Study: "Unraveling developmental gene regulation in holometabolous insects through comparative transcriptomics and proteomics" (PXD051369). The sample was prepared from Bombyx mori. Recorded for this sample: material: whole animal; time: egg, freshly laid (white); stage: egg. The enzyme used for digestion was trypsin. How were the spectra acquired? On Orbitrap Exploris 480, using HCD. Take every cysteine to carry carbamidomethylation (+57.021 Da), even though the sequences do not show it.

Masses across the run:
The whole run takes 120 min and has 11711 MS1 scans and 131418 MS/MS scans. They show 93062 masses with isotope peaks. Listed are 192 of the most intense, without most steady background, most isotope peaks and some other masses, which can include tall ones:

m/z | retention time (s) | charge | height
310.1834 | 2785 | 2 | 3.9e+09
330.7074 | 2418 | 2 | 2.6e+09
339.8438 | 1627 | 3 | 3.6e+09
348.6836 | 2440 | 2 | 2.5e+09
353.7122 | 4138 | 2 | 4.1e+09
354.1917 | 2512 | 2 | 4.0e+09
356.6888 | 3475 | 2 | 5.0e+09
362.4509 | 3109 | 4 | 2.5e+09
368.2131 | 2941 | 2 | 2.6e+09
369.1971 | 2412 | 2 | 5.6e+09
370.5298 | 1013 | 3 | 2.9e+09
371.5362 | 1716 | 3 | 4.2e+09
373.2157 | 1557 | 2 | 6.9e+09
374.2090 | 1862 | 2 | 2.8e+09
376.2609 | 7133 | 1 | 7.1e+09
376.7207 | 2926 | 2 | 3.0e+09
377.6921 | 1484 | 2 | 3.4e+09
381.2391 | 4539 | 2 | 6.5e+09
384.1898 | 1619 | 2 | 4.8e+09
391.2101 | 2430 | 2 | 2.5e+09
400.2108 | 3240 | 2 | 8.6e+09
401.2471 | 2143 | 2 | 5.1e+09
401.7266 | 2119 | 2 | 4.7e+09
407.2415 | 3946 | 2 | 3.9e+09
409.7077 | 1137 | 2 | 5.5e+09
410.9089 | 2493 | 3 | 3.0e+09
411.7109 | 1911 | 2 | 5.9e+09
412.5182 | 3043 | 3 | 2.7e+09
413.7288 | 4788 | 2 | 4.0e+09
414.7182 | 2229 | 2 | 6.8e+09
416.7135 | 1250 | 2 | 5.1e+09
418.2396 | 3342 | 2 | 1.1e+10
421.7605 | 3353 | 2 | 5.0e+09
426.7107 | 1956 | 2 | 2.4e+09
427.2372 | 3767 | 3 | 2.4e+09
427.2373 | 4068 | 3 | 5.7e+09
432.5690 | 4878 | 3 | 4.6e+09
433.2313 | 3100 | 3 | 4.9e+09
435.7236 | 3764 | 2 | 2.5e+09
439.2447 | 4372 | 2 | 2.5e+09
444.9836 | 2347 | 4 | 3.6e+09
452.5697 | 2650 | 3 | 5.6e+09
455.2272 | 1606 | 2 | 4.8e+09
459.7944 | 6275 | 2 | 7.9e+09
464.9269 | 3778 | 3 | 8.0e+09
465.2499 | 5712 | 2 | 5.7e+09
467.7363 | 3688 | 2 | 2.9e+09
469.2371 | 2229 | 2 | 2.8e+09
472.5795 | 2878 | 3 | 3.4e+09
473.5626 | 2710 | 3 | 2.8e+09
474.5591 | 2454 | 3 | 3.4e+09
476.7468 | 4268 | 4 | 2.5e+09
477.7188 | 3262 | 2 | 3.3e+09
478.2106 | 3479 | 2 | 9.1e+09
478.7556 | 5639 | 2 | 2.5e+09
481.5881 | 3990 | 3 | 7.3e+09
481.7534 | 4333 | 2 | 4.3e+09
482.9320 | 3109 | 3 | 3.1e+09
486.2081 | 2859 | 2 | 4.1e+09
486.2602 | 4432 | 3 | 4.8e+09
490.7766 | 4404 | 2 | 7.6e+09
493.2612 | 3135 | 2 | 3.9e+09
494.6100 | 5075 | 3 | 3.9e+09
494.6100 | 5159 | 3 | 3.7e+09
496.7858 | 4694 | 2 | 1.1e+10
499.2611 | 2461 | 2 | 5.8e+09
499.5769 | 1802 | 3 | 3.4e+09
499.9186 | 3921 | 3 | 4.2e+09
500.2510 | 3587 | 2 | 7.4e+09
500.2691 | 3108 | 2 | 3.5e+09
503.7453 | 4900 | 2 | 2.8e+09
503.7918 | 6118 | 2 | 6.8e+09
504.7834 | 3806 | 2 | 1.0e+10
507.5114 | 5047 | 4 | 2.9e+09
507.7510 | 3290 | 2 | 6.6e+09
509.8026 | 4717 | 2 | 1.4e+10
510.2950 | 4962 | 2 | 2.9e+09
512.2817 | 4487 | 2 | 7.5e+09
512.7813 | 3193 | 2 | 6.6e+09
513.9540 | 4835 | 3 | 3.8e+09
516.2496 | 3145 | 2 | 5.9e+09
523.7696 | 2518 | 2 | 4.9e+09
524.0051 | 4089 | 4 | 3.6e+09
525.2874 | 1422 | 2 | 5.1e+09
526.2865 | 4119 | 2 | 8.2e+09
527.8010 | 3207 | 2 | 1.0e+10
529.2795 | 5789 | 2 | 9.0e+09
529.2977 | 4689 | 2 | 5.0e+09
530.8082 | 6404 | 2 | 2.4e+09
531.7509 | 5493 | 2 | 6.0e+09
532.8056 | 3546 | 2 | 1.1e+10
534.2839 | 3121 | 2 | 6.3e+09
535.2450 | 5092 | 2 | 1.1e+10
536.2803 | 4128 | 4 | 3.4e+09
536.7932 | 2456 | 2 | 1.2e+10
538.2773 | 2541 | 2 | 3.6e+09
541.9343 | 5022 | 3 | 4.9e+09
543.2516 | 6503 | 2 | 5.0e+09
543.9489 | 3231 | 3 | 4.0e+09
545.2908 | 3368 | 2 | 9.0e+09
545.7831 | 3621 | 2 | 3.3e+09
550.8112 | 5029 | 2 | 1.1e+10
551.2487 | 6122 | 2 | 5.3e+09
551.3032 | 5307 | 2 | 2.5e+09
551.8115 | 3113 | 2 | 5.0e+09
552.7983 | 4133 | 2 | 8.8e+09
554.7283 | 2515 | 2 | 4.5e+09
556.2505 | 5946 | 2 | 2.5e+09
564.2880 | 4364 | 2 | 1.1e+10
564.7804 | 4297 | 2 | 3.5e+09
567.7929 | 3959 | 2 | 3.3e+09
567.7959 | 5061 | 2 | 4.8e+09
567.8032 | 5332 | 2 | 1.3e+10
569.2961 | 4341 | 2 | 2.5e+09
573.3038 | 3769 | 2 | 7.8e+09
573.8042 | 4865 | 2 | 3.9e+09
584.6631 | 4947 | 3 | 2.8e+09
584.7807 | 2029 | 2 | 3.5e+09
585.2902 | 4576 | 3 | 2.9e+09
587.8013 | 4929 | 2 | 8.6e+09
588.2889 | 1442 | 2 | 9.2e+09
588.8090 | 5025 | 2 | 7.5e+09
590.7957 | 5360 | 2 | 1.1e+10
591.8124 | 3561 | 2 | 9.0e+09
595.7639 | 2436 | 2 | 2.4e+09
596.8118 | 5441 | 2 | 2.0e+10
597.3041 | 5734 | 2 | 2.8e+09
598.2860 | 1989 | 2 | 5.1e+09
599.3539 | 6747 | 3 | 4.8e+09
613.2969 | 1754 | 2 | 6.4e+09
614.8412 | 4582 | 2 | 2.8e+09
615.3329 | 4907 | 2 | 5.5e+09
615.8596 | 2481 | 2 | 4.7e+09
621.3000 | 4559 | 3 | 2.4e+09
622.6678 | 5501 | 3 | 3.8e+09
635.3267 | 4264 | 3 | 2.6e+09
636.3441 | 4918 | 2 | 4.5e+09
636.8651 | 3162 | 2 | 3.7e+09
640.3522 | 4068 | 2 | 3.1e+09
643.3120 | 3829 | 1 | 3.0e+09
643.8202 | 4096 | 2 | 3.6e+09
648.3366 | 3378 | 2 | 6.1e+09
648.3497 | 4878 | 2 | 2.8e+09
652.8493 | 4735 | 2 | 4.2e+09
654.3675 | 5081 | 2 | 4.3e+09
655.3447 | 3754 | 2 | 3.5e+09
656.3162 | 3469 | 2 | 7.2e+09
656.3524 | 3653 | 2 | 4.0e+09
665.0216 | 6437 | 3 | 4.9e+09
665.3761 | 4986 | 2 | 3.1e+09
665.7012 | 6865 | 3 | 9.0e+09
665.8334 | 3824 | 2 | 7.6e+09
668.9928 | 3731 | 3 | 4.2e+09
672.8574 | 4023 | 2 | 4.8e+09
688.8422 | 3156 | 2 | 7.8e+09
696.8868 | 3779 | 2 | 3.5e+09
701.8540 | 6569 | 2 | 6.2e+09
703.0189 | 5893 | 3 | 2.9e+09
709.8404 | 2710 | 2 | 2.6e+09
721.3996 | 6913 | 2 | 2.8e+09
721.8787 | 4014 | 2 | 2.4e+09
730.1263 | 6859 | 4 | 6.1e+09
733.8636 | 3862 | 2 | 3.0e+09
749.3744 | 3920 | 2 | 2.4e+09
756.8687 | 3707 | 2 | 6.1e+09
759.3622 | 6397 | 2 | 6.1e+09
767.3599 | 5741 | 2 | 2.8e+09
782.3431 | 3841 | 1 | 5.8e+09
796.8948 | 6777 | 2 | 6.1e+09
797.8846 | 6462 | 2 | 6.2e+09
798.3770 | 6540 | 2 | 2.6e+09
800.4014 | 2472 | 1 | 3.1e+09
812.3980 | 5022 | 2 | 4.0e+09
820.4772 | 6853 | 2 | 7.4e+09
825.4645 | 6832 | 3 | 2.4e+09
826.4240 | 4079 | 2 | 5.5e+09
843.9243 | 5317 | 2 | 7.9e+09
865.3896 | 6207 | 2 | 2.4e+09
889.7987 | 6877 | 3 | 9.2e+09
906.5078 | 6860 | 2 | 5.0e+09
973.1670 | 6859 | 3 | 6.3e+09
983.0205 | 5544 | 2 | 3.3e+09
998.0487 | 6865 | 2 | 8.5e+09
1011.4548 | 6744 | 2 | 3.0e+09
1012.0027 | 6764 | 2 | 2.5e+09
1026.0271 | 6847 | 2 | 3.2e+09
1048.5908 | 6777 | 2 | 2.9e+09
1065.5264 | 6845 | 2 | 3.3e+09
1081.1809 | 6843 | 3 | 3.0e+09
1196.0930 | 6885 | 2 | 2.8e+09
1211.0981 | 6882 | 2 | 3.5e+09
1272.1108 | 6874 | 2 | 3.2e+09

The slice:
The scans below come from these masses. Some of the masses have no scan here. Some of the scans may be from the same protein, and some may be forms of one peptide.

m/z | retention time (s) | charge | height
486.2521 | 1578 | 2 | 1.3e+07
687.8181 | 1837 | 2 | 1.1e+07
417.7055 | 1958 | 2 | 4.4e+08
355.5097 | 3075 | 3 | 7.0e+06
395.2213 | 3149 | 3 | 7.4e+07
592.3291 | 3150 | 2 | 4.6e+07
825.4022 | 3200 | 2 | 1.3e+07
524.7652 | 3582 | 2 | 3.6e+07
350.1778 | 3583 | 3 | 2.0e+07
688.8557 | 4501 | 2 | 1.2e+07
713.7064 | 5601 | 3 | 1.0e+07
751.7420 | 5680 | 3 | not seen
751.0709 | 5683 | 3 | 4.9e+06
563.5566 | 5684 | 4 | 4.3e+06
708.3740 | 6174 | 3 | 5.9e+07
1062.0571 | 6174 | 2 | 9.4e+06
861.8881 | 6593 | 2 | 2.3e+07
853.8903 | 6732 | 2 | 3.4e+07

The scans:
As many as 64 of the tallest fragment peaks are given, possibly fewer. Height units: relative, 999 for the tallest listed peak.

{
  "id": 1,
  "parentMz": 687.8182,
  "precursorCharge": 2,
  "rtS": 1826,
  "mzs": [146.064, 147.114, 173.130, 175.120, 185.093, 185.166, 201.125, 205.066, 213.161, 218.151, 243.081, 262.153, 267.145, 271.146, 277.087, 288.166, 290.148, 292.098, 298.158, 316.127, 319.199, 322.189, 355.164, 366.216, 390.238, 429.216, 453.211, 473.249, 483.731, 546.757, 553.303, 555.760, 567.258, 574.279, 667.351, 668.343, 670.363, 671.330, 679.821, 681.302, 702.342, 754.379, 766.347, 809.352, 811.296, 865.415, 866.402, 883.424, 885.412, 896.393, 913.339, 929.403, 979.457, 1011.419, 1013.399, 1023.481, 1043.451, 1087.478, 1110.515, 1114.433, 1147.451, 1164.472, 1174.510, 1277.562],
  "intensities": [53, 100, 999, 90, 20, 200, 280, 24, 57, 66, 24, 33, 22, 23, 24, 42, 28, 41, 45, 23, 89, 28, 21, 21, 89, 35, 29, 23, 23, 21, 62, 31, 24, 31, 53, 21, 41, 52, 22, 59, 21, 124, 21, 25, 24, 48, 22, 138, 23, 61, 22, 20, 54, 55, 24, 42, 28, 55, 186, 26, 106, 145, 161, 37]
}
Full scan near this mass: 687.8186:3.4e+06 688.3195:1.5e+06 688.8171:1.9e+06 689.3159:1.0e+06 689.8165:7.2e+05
Possible sequences:
#1 TVSGM(ox)ESNYATAK (confidence 0.99)
Fragment annotation:
173.130,a2
201.125,b2
1110.515,y11-CH4SO
1174.510,y11
883.424,y8
754.379,y7
147.114,y1
319.199,y3
390.238,y4
218.151,y2
553.303,y5
1087.478,y10
667.351,y6
865.415,y8-H2O
1023.481,y10-CH4SO
292.098,internal SGM(ox)
277.087,internal M(ox)E
205.066,internal GM(ox)
866.402,y8-NH3

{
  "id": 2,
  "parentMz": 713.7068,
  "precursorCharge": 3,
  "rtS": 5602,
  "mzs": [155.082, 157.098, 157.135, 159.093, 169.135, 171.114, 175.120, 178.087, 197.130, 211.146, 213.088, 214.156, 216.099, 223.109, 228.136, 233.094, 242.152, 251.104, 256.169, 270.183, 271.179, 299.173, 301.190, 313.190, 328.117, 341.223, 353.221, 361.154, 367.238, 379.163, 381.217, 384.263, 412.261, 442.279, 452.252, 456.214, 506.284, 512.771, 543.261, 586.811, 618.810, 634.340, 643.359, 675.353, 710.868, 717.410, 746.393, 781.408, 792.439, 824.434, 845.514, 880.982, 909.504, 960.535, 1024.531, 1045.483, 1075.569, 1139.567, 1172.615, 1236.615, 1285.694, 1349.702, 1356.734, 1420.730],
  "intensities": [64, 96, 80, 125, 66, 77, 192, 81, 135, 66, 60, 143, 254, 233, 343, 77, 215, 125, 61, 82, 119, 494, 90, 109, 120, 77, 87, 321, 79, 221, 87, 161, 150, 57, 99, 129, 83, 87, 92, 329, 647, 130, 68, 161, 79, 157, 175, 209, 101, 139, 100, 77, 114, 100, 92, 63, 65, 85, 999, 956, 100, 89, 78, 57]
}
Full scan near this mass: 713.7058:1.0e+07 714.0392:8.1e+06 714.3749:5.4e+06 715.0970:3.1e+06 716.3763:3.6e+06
Possible sequences:
#1 YSQLGVAALPDDKFQALM(ox)R (confidence 0.99)
Fragment annotation:
1172.615,y10-CH4SO
1236.615,y10
618.810,y10²⁺
299.173,internal QLG
228.136,internal GVA
586.811,y10-CH4SO²⁺
361.154,b3-H2O
216.099,internal SQ
223.109,a2
379.163,b3
242.152,internal QL
781.408,y6
175.120,y1
746.393,y13²⁺
675.353,y11²⁺
717.410,y6-CH4SO
214.156,internal QL-CO
824.434,y15²⁺
634.340,y5
456.214,internal PDDK
251.104,b2
328.117,internal PDD
909.504,y7
313.190,internal QAL
792.439,y15-CH4SO²⁺
1285.694,y11-CH4SO
960.535,y8-CH4SO
157.098,internal GV
1024.531,y8
1349.702,y11
353.221,internal AALP
512.771,y8²⁺
1139.567,y9
506.284,y4
270.183,internal LGV
710.868,y12²⁺
1356.734,y12-CH4SO
171.114,internal LG
341.223,internal LGVA
880.982,y16²⁺
233.094,b2-H2O
211.146,internal LP
256.169,internal AAL
213.088,internal PD
1420.730,y12
442.279,y4-CH4SO

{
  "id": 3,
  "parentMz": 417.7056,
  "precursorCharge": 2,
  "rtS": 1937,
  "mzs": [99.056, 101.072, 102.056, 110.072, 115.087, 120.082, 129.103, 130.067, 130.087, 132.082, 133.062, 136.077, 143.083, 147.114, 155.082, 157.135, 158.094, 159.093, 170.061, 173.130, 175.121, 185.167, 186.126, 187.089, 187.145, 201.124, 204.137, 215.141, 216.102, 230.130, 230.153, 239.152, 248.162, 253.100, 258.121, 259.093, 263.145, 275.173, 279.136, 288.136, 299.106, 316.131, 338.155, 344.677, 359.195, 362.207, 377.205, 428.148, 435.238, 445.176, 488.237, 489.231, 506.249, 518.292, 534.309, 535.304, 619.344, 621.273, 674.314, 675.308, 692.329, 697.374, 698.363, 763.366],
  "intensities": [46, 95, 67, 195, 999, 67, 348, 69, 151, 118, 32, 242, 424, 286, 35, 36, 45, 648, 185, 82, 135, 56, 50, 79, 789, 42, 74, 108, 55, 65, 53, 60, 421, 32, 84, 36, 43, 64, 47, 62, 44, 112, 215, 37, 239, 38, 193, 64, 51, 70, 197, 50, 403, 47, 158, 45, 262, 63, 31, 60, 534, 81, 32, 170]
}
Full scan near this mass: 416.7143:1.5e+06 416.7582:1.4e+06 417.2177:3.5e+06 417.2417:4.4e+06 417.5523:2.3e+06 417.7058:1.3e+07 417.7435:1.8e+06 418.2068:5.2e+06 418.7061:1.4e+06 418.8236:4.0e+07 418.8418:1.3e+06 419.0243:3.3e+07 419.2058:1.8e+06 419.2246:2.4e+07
Possible sequences:
#1 AAWEETK (confidence 0.99)
Fragment annotation:
115.087,a2
159.093,immonium W
692.329,y5
143.083,b2
248.162,y2
506.249,y4
129.103,y1-H2O
147.114,y1
359.195,y3-H2O
338.155,y5-NH3²⁺
488.237,y4-H2O
377.205,y3
763.366,y6
130.087,y1-NH3
316.131,internal WE
445.176,internal WEE
102.056,immonium E
288.136,internal WE-CO
675.308,y5-NH3
230.153,y2-H2O
259.093,internal EE
674.314,y5-H2O

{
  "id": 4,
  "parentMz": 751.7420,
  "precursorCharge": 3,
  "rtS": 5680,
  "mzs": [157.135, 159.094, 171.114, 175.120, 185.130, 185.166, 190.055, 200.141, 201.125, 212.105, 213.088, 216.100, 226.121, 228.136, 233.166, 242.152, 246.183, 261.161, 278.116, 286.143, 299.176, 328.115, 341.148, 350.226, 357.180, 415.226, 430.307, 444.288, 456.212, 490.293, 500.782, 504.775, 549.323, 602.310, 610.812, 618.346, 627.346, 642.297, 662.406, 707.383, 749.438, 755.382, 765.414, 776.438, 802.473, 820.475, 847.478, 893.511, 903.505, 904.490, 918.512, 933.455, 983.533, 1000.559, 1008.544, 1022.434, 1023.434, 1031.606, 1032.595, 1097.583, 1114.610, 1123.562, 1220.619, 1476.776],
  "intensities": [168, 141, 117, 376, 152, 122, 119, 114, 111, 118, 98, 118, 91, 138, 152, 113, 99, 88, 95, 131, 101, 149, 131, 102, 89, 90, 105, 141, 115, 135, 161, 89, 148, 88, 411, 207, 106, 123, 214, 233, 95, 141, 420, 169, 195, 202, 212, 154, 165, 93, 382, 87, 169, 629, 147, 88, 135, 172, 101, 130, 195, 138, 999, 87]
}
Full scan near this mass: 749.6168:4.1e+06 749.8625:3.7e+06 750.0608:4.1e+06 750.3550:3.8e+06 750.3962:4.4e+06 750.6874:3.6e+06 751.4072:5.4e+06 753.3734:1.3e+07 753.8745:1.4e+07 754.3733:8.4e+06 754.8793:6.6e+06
Possible sequences:
#1 KYSQLGVAALPDDKFQALMR at M+2 (confidence 0.99)
Fragment annotation:
1220.619,y10
765.414,y6
610.812,y10²⁺
918.512,b9
175.120,y1
847.478,b8
618.346,y5
1031.606,b10
776.438,b7
893.511,y7
328.115,internal PDD
1008.544,y8
1123.562,y9
228.136,internal GVA
456.212,internal PDDK
242.152,internal VAA
299.176,internal QLG
504.775,y8²⁺

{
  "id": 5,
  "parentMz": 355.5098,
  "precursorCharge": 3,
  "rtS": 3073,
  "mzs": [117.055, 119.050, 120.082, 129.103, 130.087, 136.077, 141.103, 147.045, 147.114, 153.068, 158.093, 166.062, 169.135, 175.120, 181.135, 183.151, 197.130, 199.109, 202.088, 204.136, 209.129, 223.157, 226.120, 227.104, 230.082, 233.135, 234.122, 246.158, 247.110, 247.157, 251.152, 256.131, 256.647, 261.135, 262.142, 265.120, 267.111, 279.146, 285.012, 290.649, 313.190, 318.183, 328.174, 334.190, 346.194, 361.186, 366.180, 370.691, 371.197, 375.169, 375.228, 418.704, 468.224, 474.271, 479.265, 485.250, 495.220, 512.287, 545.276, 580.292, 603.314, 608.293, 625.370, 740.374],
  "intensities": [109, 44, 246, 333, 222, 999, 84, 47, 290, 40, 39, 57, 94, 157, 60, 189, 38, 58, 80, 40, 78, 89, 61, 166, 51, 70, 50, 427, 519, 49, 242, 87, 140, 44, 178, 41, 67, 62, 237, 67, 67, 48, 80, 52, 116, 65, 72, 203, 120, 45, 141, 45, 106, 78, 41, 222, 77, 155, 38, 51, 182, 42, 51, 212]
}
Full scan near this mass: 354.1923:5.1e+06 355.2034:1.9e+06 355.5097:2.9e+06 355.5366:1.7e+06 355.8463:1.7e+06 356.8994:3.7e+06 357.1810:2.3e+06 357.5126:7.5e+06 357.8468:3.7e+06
Possible sequences:
#1 EYM(ox)LHLDK (confidence 0.99)
Fragment annotation:
136.077,immonium Y
129.103,y1-H2O
147.114,y1
130.087,y1-NH3
262.142,y2
512.287,y4
375.228,y3
256.647,y4²⁺
209.129,y5³⁺
366.180,internal HLD
313.190,y5²⁺
625.370,y5
265.120,a2
479.265,internal LHLD
Further peaks fit a co-eluting peptide: IPIHELDAR/3 at m/z 355.20, with y1 175.120, y2 246.158, y3 361.186, y4 474.271, y5 603.314, y6 740.374

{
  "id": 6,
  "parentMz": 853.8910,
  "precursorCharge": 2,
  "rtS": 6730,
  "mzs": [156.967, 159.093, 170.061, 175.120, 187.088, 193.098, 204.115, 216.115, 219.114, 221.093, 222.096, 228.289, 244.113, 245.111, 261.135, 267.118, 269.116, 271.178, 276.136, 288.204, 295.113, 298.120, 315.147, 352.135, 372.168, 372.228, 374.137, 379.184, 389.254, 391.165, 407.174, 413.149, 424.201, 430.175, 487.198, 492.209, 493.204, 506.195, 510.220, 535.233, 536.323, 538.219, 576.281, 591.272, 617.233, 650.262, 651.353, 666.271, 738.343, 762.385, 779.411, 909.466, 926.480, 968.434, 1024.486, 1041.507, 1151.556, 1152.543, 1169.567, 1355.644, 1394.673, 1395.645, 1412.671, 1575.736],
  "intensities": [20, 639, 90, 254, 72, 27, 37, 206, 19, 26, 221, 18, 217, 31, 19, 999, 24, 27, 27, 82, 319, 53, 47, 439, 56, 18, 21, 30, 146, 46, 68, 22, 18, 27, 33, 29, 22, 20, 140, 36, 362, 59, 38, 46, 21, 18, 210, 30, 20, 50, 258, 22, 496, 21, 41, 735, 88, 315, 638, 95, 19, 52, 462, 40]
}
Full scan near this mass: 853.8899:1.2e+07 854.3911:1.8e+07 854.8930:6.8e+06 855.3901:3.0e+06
Possible sequences:
#1 MYGWQDFQDFTLR (confidence 0.99)
Fragment annotation:
267.118,a2
1041.507,y8
159.093,immonium W
1169.567,y9
926.480,y7
1412.671,y11
352.135,b3
536.323,y4
295.113,b2
1152.543,y9-NH3
779.411,y6
175.120,y1
651.353,y5
389.254,y3
510.220,a4
1355.644,y10
1151.556,y9-H2O
288.204,y2
407.174,internal YGW
538.219,b4
372.168,internal GWQ
1395.645,y11-NH3
762.385,y6-NH3
315.147,internal WQ
391.165,internal QDF
1024.486,y8-NH3
1575.736,y12
576.281,y9-H2O²⁺
535.233,internal YGWQ
487.198,internal GWQD
666.271,b5
492.209,internal QDFT
276.136,internal FQ
430.175,internal WQD
271.178,y2-NH3
193.098,internal YG-CO
221.093,internal YG
506.195,internal DFQD
372.228,y3-NH3

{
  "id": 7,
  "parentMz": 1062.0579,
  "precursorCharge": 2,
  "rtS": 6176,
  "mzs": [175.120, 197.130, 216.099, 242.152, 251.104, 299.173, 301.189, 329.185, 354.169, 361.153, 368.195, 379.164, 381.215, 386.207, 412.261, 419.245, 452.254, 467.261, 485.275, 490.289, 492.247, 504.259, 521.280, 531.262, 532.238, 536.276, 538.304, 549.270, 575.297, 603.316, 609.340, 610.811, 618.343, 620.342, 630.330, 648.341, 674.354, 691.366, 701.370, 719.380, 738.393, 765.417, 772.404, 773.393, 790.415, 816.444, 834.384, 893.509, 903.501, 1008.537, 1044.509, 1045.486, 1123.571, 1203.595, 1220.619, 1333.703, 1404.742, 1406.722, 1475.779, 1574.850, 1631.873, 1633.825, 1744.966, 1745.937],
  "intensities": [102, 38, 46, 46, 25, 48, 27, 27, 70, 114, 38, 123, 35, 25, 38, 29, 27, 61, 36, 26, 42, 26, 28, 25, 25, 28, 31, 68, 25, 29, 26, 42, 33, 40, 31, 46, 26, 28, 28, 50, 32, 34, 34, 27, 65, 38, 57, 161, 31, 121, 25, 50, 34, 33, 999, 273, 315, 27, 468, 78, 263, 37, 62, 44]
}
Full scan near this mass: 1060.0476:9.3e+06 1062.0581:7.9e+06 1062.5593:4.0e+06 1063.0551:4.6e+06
Relative to scan 2, this peptide measures about 16.00 Da lighter. Shared peaks include that scan's b2, b3 and y1. Moved by the same mass: scan 2's y4 to 490.289, y5 to 618.343, y6 to 765.417, y7 to 893.509, y8 to 1008.537.
Possible sequences:
#1 YSQLGVAALPDDKFQALMR (confidence 0.99)
Fragment annotation:
1220.619,y10
1475.779,y13
1404.742,y12
1333.703,y11
1631.873,y15
893.509,y7
379.164,b3
1008.537,y8
361.153,b3-H2O
175.120,y1
1574.850,y14
549.270,b5
790.415,b8
1744.966,y16
719.380,b7
299.173,internal QLG
216.099,internal SQ
648.341,b6
242.152,internal QL
610.811,y10²⁺
492.247,b4
620.342,a6
816.444,y15²⁺
1633.825,b15
765.417,y6
772.404,b8-H2O
1123.571,y9
618.343,y5
1203.595,y10-NH3
738.393,y13²⁺
903.501,b9
630.330,b6-H2O
419.245,y3
701.370,b7-H2O
329.185,internal SQL
773.393,b8-NH3
490.289,y4
251.104,b2
386.207,internal SQLG
531.262,b5-H2O

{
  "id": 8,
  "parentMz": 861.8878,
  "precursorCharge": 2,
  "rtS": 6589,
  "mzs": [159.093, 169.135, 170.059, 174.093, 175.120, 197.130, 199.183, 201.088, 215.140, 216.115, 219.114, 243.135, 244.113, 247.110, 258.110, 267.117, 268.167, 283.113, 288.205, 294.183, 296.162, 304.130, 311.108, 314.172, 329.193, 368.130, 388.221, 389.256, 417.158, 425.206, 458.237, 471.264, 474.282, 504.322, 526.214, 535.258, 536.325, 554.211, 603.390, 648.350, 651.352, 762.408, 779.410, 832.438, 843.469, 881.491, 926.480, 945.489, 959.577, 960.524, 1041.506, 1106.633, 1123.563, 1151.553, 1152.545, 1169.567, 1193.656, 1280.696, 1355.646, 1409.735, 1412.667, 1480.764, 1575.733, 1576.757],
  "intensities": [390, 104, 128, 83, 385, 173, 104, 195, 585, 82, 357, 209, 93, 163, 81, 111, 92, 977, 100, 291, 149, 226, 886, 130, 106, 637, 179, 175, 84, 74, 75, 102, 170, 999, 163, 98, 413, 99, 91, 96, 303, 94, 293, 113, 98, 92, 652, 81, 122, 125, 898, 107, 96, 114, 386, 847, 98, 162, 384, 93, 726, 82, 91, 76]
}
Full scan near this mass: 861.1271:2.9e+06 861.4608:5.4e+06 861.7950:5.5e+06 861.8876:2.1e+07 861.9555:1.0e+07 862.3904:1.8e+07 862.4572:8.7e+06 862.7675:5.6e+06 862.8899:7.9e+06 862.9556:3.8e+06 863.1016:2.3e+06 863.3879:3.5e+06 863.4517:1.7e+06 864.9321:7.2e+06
Relative to scan 6, the neutral mass is about 15.99 Da heavier. Shared peaks include scan 6's y5, y6, y7, y8, y9, y10, y11 and y12. Moved by the same mass: scan 6's b2 to 311.108, b3 to 368.130, b4 to 554.211.
Possible sequences:
#1 M(ox)YGWQDFQDFTLR (confidence 0.99)
Fragment annotation:
283.113,a2
1041.506,y8
311.108,b2
1169.567,y9
1412.667,y11
926.480,y7
368.130,b3
215.140,internal TL
536.325,y4
159.093,immonium W
1152.545,y9-NH3
175.120,y1
1355.646,y10
651.352,y5
779.410,y6
304.130,b3-CH4SO
389.256,y3
197.130,internal TL-H2O
247.110,b2-CH4SO
526.214,a4
1151.553,y9-H2O
288.205,y2
554.211,b4
1575.733,y12

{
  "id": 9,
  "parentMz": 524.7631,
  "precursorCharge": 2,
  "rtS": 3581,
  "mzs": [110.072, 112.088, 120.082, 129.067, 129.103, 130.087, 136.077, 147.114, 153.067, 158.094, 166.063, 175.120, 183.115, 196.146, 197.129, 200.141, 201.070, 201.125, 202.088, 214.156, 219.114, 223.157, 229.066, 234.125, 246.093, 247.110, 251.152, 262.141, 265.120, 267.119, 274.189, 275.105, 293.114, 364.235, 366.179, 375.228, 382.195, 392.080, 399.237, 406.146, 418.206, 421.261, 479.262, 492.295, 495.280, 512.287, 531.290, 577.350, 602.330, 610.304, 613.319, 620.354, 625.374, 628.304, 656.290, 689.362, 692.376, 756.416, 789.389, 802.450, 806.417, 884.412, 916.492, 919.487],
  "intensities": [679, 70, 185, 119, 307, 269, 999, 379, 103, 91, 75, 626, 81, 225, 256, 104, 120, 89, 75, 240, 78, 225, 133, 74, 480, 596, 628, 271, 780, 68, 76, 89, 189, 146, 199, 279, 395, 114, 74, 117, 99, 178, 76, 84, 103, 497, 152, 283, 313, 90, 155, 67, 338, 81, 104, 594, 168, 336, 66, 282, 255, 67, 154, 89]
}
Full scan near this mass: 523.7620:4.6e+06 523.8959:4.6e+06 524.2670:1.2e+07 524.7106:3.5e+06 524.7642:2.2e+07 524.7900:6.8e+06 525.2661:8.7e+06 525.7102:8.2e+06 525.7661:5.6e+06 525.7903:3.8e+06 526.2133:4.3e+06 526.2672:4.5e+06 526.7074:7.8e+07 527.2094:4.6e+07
Against scan 5, this peptide measures about 16.00 Da lighter. The peaks in common include that scan's y1, y2, y3, y4 and y5.
Possible sequences:
#1 EYMLHLDK (confidence 0.99)
Fragment annotation:
136.077,immonium Y
265.120,a2
110.072,immonium H
512.287,y4
382.195,internal MLH
147.114,y1
625.374,y5
756.416,y6
129.103,y1-H2O
375.228,y3
262.141,y2
130.087,y1-NH3
366.179,internal HLD
293.114,b2
406.146,b3-H2O
656.290,b5-H2O
495.280,internal MLHL
275.105,b2-H2O
919.487,y7
884.412,b7-H2O

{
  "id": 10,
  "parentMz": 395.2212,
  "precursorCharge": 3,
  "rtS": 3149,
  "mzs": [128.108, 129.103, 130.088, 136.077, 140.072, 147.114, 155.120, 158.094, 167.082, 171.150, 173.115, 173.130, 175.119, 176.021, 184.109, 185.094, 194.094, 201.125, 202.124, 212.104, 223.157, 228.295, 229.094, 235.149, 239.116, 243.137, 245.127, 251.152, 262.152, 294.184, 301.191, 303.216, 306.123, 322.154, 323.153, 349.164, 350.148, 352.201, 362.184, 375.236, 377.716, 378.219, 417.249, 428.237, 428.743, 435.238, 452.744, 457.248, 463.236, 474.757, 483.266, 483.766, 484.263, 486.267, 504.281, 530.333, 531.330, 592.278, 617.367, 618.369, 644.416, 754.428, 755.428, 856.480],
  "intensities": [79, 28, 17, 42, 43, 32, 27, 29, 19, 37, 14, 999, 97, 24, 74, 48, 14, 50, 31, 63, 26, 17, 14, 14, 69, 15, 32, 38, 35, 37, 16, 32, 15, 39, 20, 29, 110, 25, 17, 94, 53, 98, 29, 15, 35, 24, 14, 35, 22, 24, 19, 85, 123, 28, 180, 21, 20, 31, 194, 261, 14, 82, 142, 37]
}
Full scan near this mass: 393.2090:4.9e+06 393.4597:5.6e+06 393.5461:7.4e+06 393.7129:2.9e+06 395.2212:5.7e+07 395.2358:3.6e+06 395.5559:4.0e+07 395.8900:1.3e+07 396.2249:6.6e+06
Possible sequences:
#1 SIQTHLELSR (confidence 0.99)
Fragment annotation:
173.130,a2
617.367,y5
504.281,y4
175.119,y1
375.236,y3
754.428,y6
239.116,internal TH
377.716,y6²⁺
201.125,b2
251.152,internal HL
262.152,y2
245.127,y2-NH3
158.094,y1-NH3
486.267,y4-H2O
223.157,internal HL-CO
352.201,internal THL
483.266,y8-H2O²⁺
301.191,a3
428.237,y7²⁺
243.137,internal LE

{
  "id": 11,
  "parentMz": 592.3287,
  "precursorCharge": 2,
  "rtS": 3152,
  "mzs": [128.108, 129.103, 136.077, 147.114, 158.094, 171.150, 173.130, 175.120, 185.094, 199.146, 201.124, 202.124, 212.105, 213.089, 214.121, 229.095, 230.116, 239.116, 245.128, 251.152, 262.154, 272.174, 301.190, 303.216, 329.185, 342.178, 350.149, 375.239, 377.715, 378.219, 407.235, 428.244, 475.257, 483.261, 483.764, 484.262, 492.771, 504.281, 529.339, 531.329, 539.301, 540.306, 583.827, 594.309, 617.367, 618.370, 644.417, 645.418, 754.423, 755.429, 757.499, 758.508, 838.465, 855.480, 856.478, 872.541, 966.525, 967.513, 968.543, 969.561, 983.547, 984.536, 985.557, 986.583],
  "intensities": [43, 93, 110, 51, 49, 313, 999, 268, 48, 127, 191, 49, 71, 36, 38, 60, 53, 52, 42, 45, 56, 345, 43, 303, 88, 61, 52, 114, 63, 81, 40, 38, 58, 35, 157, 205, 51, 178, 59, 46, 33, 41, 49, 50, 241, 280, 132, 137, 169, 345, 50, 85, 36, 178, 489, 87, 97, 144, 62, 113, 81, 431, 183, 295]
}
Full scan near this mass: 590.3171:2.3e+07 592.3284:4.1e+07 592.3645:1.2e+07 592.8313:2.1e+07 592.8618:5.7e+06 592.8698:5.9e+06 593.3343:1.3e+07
Same neutral mass as scan 10, in a different charge state and at about the same time. The peaks in common include that scan's y1, y2, y3, y4, y5, y6, y6²⁺ and y7²⁺.
Possible sequences:
#1 SIQTHLELSR (confidence 0.99)
Fragment annotation:
173.130,a2
175.120,y1
617.367,y5
201.124,b2
855.480,y7
504.281,y4
754.423,y6
483.764,y8-NH3²⁺
375.239,y3
329.185,b3
983.547,y8
377.715,y6²⁺
262.154,y2
158.094,y1-NH3
301.190,a3
245.128,y2-NH3
540.306,y9-NH3²⁺
428.244,y7²⁺
483.261,y8-H2O²⁺

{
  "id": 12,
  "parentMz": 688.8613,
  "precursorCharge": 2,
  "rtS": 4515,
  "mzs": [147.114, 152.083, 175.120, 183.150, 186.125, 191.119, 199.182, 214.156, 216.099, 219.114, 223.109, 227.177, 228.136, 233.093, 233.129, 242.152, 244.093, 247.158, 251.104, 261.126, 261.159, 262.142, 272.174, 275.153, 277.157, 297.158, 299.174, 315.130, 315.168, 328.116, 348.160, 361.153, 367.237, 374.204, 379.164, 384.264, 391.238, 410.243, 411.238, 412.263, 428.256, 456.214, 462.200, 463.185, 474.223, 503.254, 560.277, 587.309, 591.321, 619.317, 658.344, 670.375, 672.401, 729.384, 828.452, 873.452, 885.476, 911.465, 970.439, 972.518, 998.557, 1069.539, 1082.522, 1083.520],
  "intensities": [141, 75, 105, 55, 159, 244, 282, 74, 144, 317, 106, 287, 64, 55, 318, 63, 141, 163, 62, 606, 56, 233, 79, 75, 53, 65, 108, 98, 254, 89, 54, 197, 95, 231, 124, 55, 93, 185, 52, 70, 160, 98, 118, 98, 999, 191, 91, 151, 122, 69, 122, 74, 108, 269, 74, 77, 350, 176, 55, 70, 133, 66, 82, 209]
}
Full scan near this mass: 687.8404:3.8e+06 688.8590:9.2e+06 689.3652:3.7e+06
Against scan 7, this peptide measures about 746.39 Da lighter. Shared peaks include scan 7's b2 and b3. Shifted by that mass: that scan's y7 to 147.114 (y1 here), y8 to 262.142 (y2 here), y10 to 474.223 (y4 here), y11 to 587.309 (y5 here), y12 to 658.344 (y6 here).
Possible sequences:
#1 YSQLGVAALPDDK (confidence 0.99)
Fragment annotation:
474.223,y4
885.476,y9
729.384,y7
262.142,y2
361.153,b3-H2O
587.309,y5
147.114,y1
998.557,y10
379.164,b3
658.344,y6
299.174,internal QLG
223.109,a2
456.214,y4-H2O
328.116,internal PDD
828.452,y8
228.136,internal GVA
242.152,internal VAA
251.104,b2
233.093,b2-H2O

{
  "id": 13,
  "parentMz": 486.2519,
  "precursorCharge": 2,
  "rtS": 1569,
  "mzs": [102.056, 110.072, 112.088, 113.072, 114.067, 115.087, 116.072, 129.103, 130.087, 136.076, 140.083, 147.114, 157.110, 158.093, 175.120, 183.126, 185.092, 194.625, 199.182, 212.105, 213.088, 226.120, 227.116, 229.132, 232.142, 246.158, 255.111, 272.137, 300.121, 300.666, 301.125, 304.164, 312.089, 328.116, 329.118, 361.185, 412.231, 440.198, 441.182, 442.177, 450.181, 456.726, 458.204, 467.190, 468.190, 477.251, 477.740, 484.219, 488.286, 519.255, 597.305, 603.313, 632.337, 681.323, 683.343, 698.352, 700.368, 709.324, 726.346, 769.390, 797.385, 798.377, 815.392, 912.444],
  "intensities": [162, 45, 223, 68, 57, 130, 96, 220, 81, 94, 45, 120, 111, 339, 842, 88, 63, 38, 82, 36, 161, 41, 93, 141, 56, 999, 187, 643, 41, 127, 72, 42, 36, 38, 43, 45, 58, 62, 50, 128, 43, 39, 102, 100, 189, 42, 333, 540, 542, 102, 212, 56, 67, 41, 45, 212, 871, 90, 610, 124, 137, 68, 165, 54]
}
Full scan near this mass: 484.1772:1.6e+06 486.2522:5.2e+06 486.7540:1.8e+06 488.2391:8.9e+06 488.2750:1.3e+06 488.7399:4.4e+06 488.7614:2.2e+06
Possible sequences:
#1 RDPDLEAR (confidence 0.99)
Fragment annotation:
246.158,y2
700.368,y6
175.120,y1
272.137,b2
726.346,b6
488.286,y4
484.219,b4
158.093,y1-NH3
477.740,precursor-NH3²⁺
112.088,immonium R-NH3
698.352,a6
597.305,b5
255.111,b2-NH3
815.392,y7
102.056,immonium E
213.088,internal DP
229.132,y2-NH3
797.385,b7
769.390,a7
157.110,y1-H2O
467.190,b4-NH3
709.324,b6-NH3
185.092,internal DP-CO
603.313,y5
683.343,y6-NH3
477.251,precursor-H2O²⁺
328.116,internal DPD

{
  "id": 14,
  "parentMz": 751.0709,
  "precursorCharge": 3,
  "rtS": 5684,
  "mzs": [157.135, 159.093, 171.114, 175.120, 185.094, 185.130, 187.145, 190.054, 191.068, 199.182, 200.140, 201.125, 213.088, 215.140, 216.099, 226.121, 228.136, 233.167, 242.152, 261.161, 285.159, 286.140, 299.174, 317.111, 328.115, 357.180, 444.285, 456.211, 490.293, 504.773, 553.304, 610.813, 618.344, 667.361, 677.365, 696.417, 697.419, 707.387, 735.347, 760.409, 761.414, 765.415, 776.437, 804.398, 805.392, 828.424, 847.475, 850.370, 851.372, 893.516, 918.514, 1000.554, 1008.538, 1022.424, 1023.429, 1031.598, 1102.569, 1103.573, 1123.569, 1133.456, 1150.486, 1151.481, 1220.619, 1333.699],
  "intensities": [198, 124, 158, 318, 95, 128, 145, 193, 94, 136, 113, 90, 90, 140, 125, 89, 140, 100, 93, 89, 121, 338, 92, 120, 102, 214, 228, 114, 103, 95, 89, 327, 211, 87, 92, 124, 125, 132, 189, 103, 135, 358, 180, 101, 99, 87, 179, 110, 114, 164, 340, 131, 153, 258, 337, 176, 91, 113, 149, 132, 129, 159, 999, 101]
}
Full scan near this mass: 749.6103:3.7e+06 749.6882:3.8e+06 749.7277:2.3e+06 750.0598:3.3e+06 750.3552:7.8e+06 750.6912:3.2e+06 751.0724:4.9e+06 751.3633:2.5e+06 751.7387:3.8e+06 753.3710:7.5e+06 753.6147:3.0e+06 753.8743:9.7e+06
Relative to scan 7, this peptide measures about 128.09 Da heavier. Recurring here: that scan's y5, y6, y7, y8, y9, y10, y10²⁺ and y11. Moved by the same mass: that scan's b5 to 677.365 (b6 here), b6 to 776.437 (b7 here), b7 to 847.475 (b8 here), b8 to 918.514 (b9 here), b9 to 1031.598 (b10 here).
Possible sequences:
#1 KYSQLGVAALPDDKFQALMR (confidence 0.99)
Fragment annotation:
1220.619,y10
765.415,y6
918.514,b9
610.813,y10²⁺
175.120,y1
618.344,y5
776.437,b7
847.475,b8
1031.598,b10
893.516,y7
1008.538,y8
1123.569,y9
228.136,internal GVA
456.211,internal PDDK
328.115,internal PDD
1333.699,y11
504.773,y8²⁺
242.152,internal VAA
677.365,b6
299.174,internal QLG
667.361,y11²⁺

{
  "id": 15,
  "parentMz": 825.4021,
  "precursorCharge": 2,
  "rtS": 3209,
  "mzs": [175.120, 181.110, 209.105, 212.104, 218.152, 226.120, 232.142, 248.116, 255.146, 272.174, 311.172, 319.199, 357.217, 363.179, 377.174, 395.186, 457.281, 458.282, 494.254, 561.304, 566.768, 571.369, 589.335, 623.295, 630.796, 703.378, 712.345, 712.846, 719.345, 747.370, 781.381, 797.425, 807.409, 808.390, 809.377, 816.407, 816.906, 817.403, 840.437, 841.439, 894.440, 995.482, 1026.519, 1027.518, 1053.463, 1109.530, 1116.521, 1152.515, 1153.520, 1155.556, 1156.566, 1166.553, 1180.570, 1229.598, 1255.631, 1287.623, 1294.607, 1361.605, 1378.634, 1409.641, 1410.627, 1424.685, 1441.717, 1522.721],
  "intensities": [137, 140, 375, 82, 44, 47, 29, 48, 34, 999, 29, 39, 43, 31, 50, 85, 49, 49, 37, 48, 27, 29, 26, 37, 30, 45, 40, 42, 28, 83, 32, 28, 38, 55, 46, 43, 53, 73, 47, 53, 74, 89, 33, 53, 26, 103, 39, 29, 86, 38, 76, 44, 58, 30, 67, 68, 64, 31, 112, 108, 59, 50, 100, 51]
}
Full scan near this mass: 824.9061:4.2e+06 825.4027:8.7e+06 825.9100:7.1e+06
Possible sequences:
#1 HAWVEWHNAAGATAK at M+1 (confidence 0.90)
Fragment annotation:
209.105,b2
181.110,a2
395.186,b3
747.370,y14-H2O²⁺
1156.566,y11 13C
1027.518,y10 13C
841.439,y9 13C
377.174,b3-H2O
840.437,y9
809.377,b6
703.378,y8
218.152,y2
712.846,y13-NH3²⁺ 13C
712.345,y13-NH3²⁺
319.199,y3
1155.556,y11
494.254,b4
623.295,b5
1026.519,y10
781.381,a6
589.335,y7

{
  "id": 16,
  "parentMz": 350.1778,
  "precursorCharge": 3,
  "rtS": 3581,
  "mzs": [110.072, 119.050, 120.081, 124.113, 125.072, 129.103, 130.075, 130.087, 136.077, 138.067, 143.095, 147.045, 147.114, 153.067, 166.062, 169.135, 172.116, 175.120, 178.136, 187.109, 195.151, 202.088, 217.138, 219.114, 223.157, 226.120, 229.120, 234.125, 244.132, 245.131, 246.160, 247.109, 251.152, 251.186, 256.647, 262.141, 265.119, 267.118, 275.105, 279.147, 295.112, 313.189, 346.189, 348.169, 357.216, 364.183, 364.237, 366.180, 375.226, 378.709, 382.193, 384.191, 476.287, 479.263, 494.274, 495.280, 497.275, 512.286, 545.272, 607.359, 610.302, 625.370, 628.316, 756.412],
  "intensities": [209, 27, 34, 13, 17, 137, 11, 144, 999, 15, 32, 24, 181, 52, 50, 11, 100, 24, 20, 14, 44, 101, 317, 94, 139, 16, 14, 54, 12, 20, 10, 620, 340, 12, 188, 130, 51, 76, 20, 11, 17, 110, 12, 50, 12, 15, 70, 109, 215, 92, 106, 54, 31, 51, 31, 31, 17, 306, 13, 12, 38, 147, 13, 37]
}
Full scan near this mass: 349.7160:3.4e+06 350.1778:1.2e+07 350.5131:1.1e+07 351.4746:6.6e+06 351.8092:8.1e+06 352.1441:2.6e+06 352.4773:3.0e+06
The same neutral mass as scan 9, in a different charge state and at about the same time. The peaks in common include that scan's y1, y2, y3, y4, y5 and y6.
Possible sequences:
#1 EYMLHLDK (confidence 0.99)
Fragment annotation:
136.077,immonium Y
251.152,internal LH
217.138,internal ML-CO
512.286,y4
375.226,y3
110.072,immonium H
256.647,y4²⁺
147.114,y1
625.370,y5
130.087,y1-NH3
223.157,internal LH-CO
129.103,y1-H2O
262.141,y2
313.189,y5²⁺
366.180,internal HLD
382.193,internal MLH
378.709,y6²⁺
267.118,internal YM-CO
364.237,internal LHL
265.119,a2
479.263,internal LHLD
756.412,y6
495.280,internal MLHL
494.274,y4-H2O
245.131,internal ML
275.105,b2-H2O
295.112,internal YM
229.120,internal LD
357.216,y3-H2O
244.132,y2-H2O
607.359,y5-H2O

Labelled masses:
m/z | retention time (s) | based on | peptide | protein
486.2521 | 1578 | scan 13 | RDPDLEAR | BmAcer
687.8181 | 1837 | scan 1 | TVSGM(ox)ESNYATAK | BmAcer
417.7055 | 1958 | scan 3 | AAWEETK | BmAcer
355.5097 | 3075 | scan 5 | EYM(ox)LHLDK | BmAcer
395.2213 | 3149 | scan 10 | SIQTHLELSR | BmAcer
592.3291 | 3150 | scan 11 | SIQTHLELSR | BmAcer
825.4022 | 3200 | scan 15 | HAWVEWHNAAGATAK at M+1 | BmAcer
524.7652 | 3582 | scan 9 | EYMLHLDK | BmAcer
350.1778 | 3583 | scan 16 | EYMLHLDK | BmAcer
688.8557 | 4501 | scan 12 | YSQLGVAALPDDK | BmAcer
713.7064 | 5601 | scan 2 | YSQLGVAALPDDKFQALM(ox)R | BmAcer
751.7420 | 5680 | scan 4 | KYSQLGVAALPDDKFQALMR at M+2 | BmAcer
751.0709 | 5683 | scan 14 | KYSQLGVAALPDDKFQALMR | BmAcer
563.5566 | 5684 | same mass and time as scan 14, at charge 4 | KYSQLGVAALPDDKFQALMR | BmAcer
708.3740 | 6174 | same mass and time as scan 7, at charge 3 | YSQLGVAALPDDKFQALMR | BmAcer
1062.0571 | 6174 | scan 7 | YSQLGVAALPDDKFQALMR | BmAcer
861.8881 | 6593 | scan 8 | M(ox)YGWQDFQDFTLR | BmAcer
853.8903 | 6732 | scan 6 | MYGWQDFQDFTLR | BmAcer

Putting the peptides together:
- Scans 1, 2, 3, 4, 5, 6, 7, 8, 9, 10, 11, 12, 13, 14, 15 and 16: 10 peptides of Angiotensin-converting enzyme (BmAcer, Q9NDS8). These scans cover residues 25-32, 38-45, 73-82, 86-105, 110-142 and 175-189 of its 648 residues.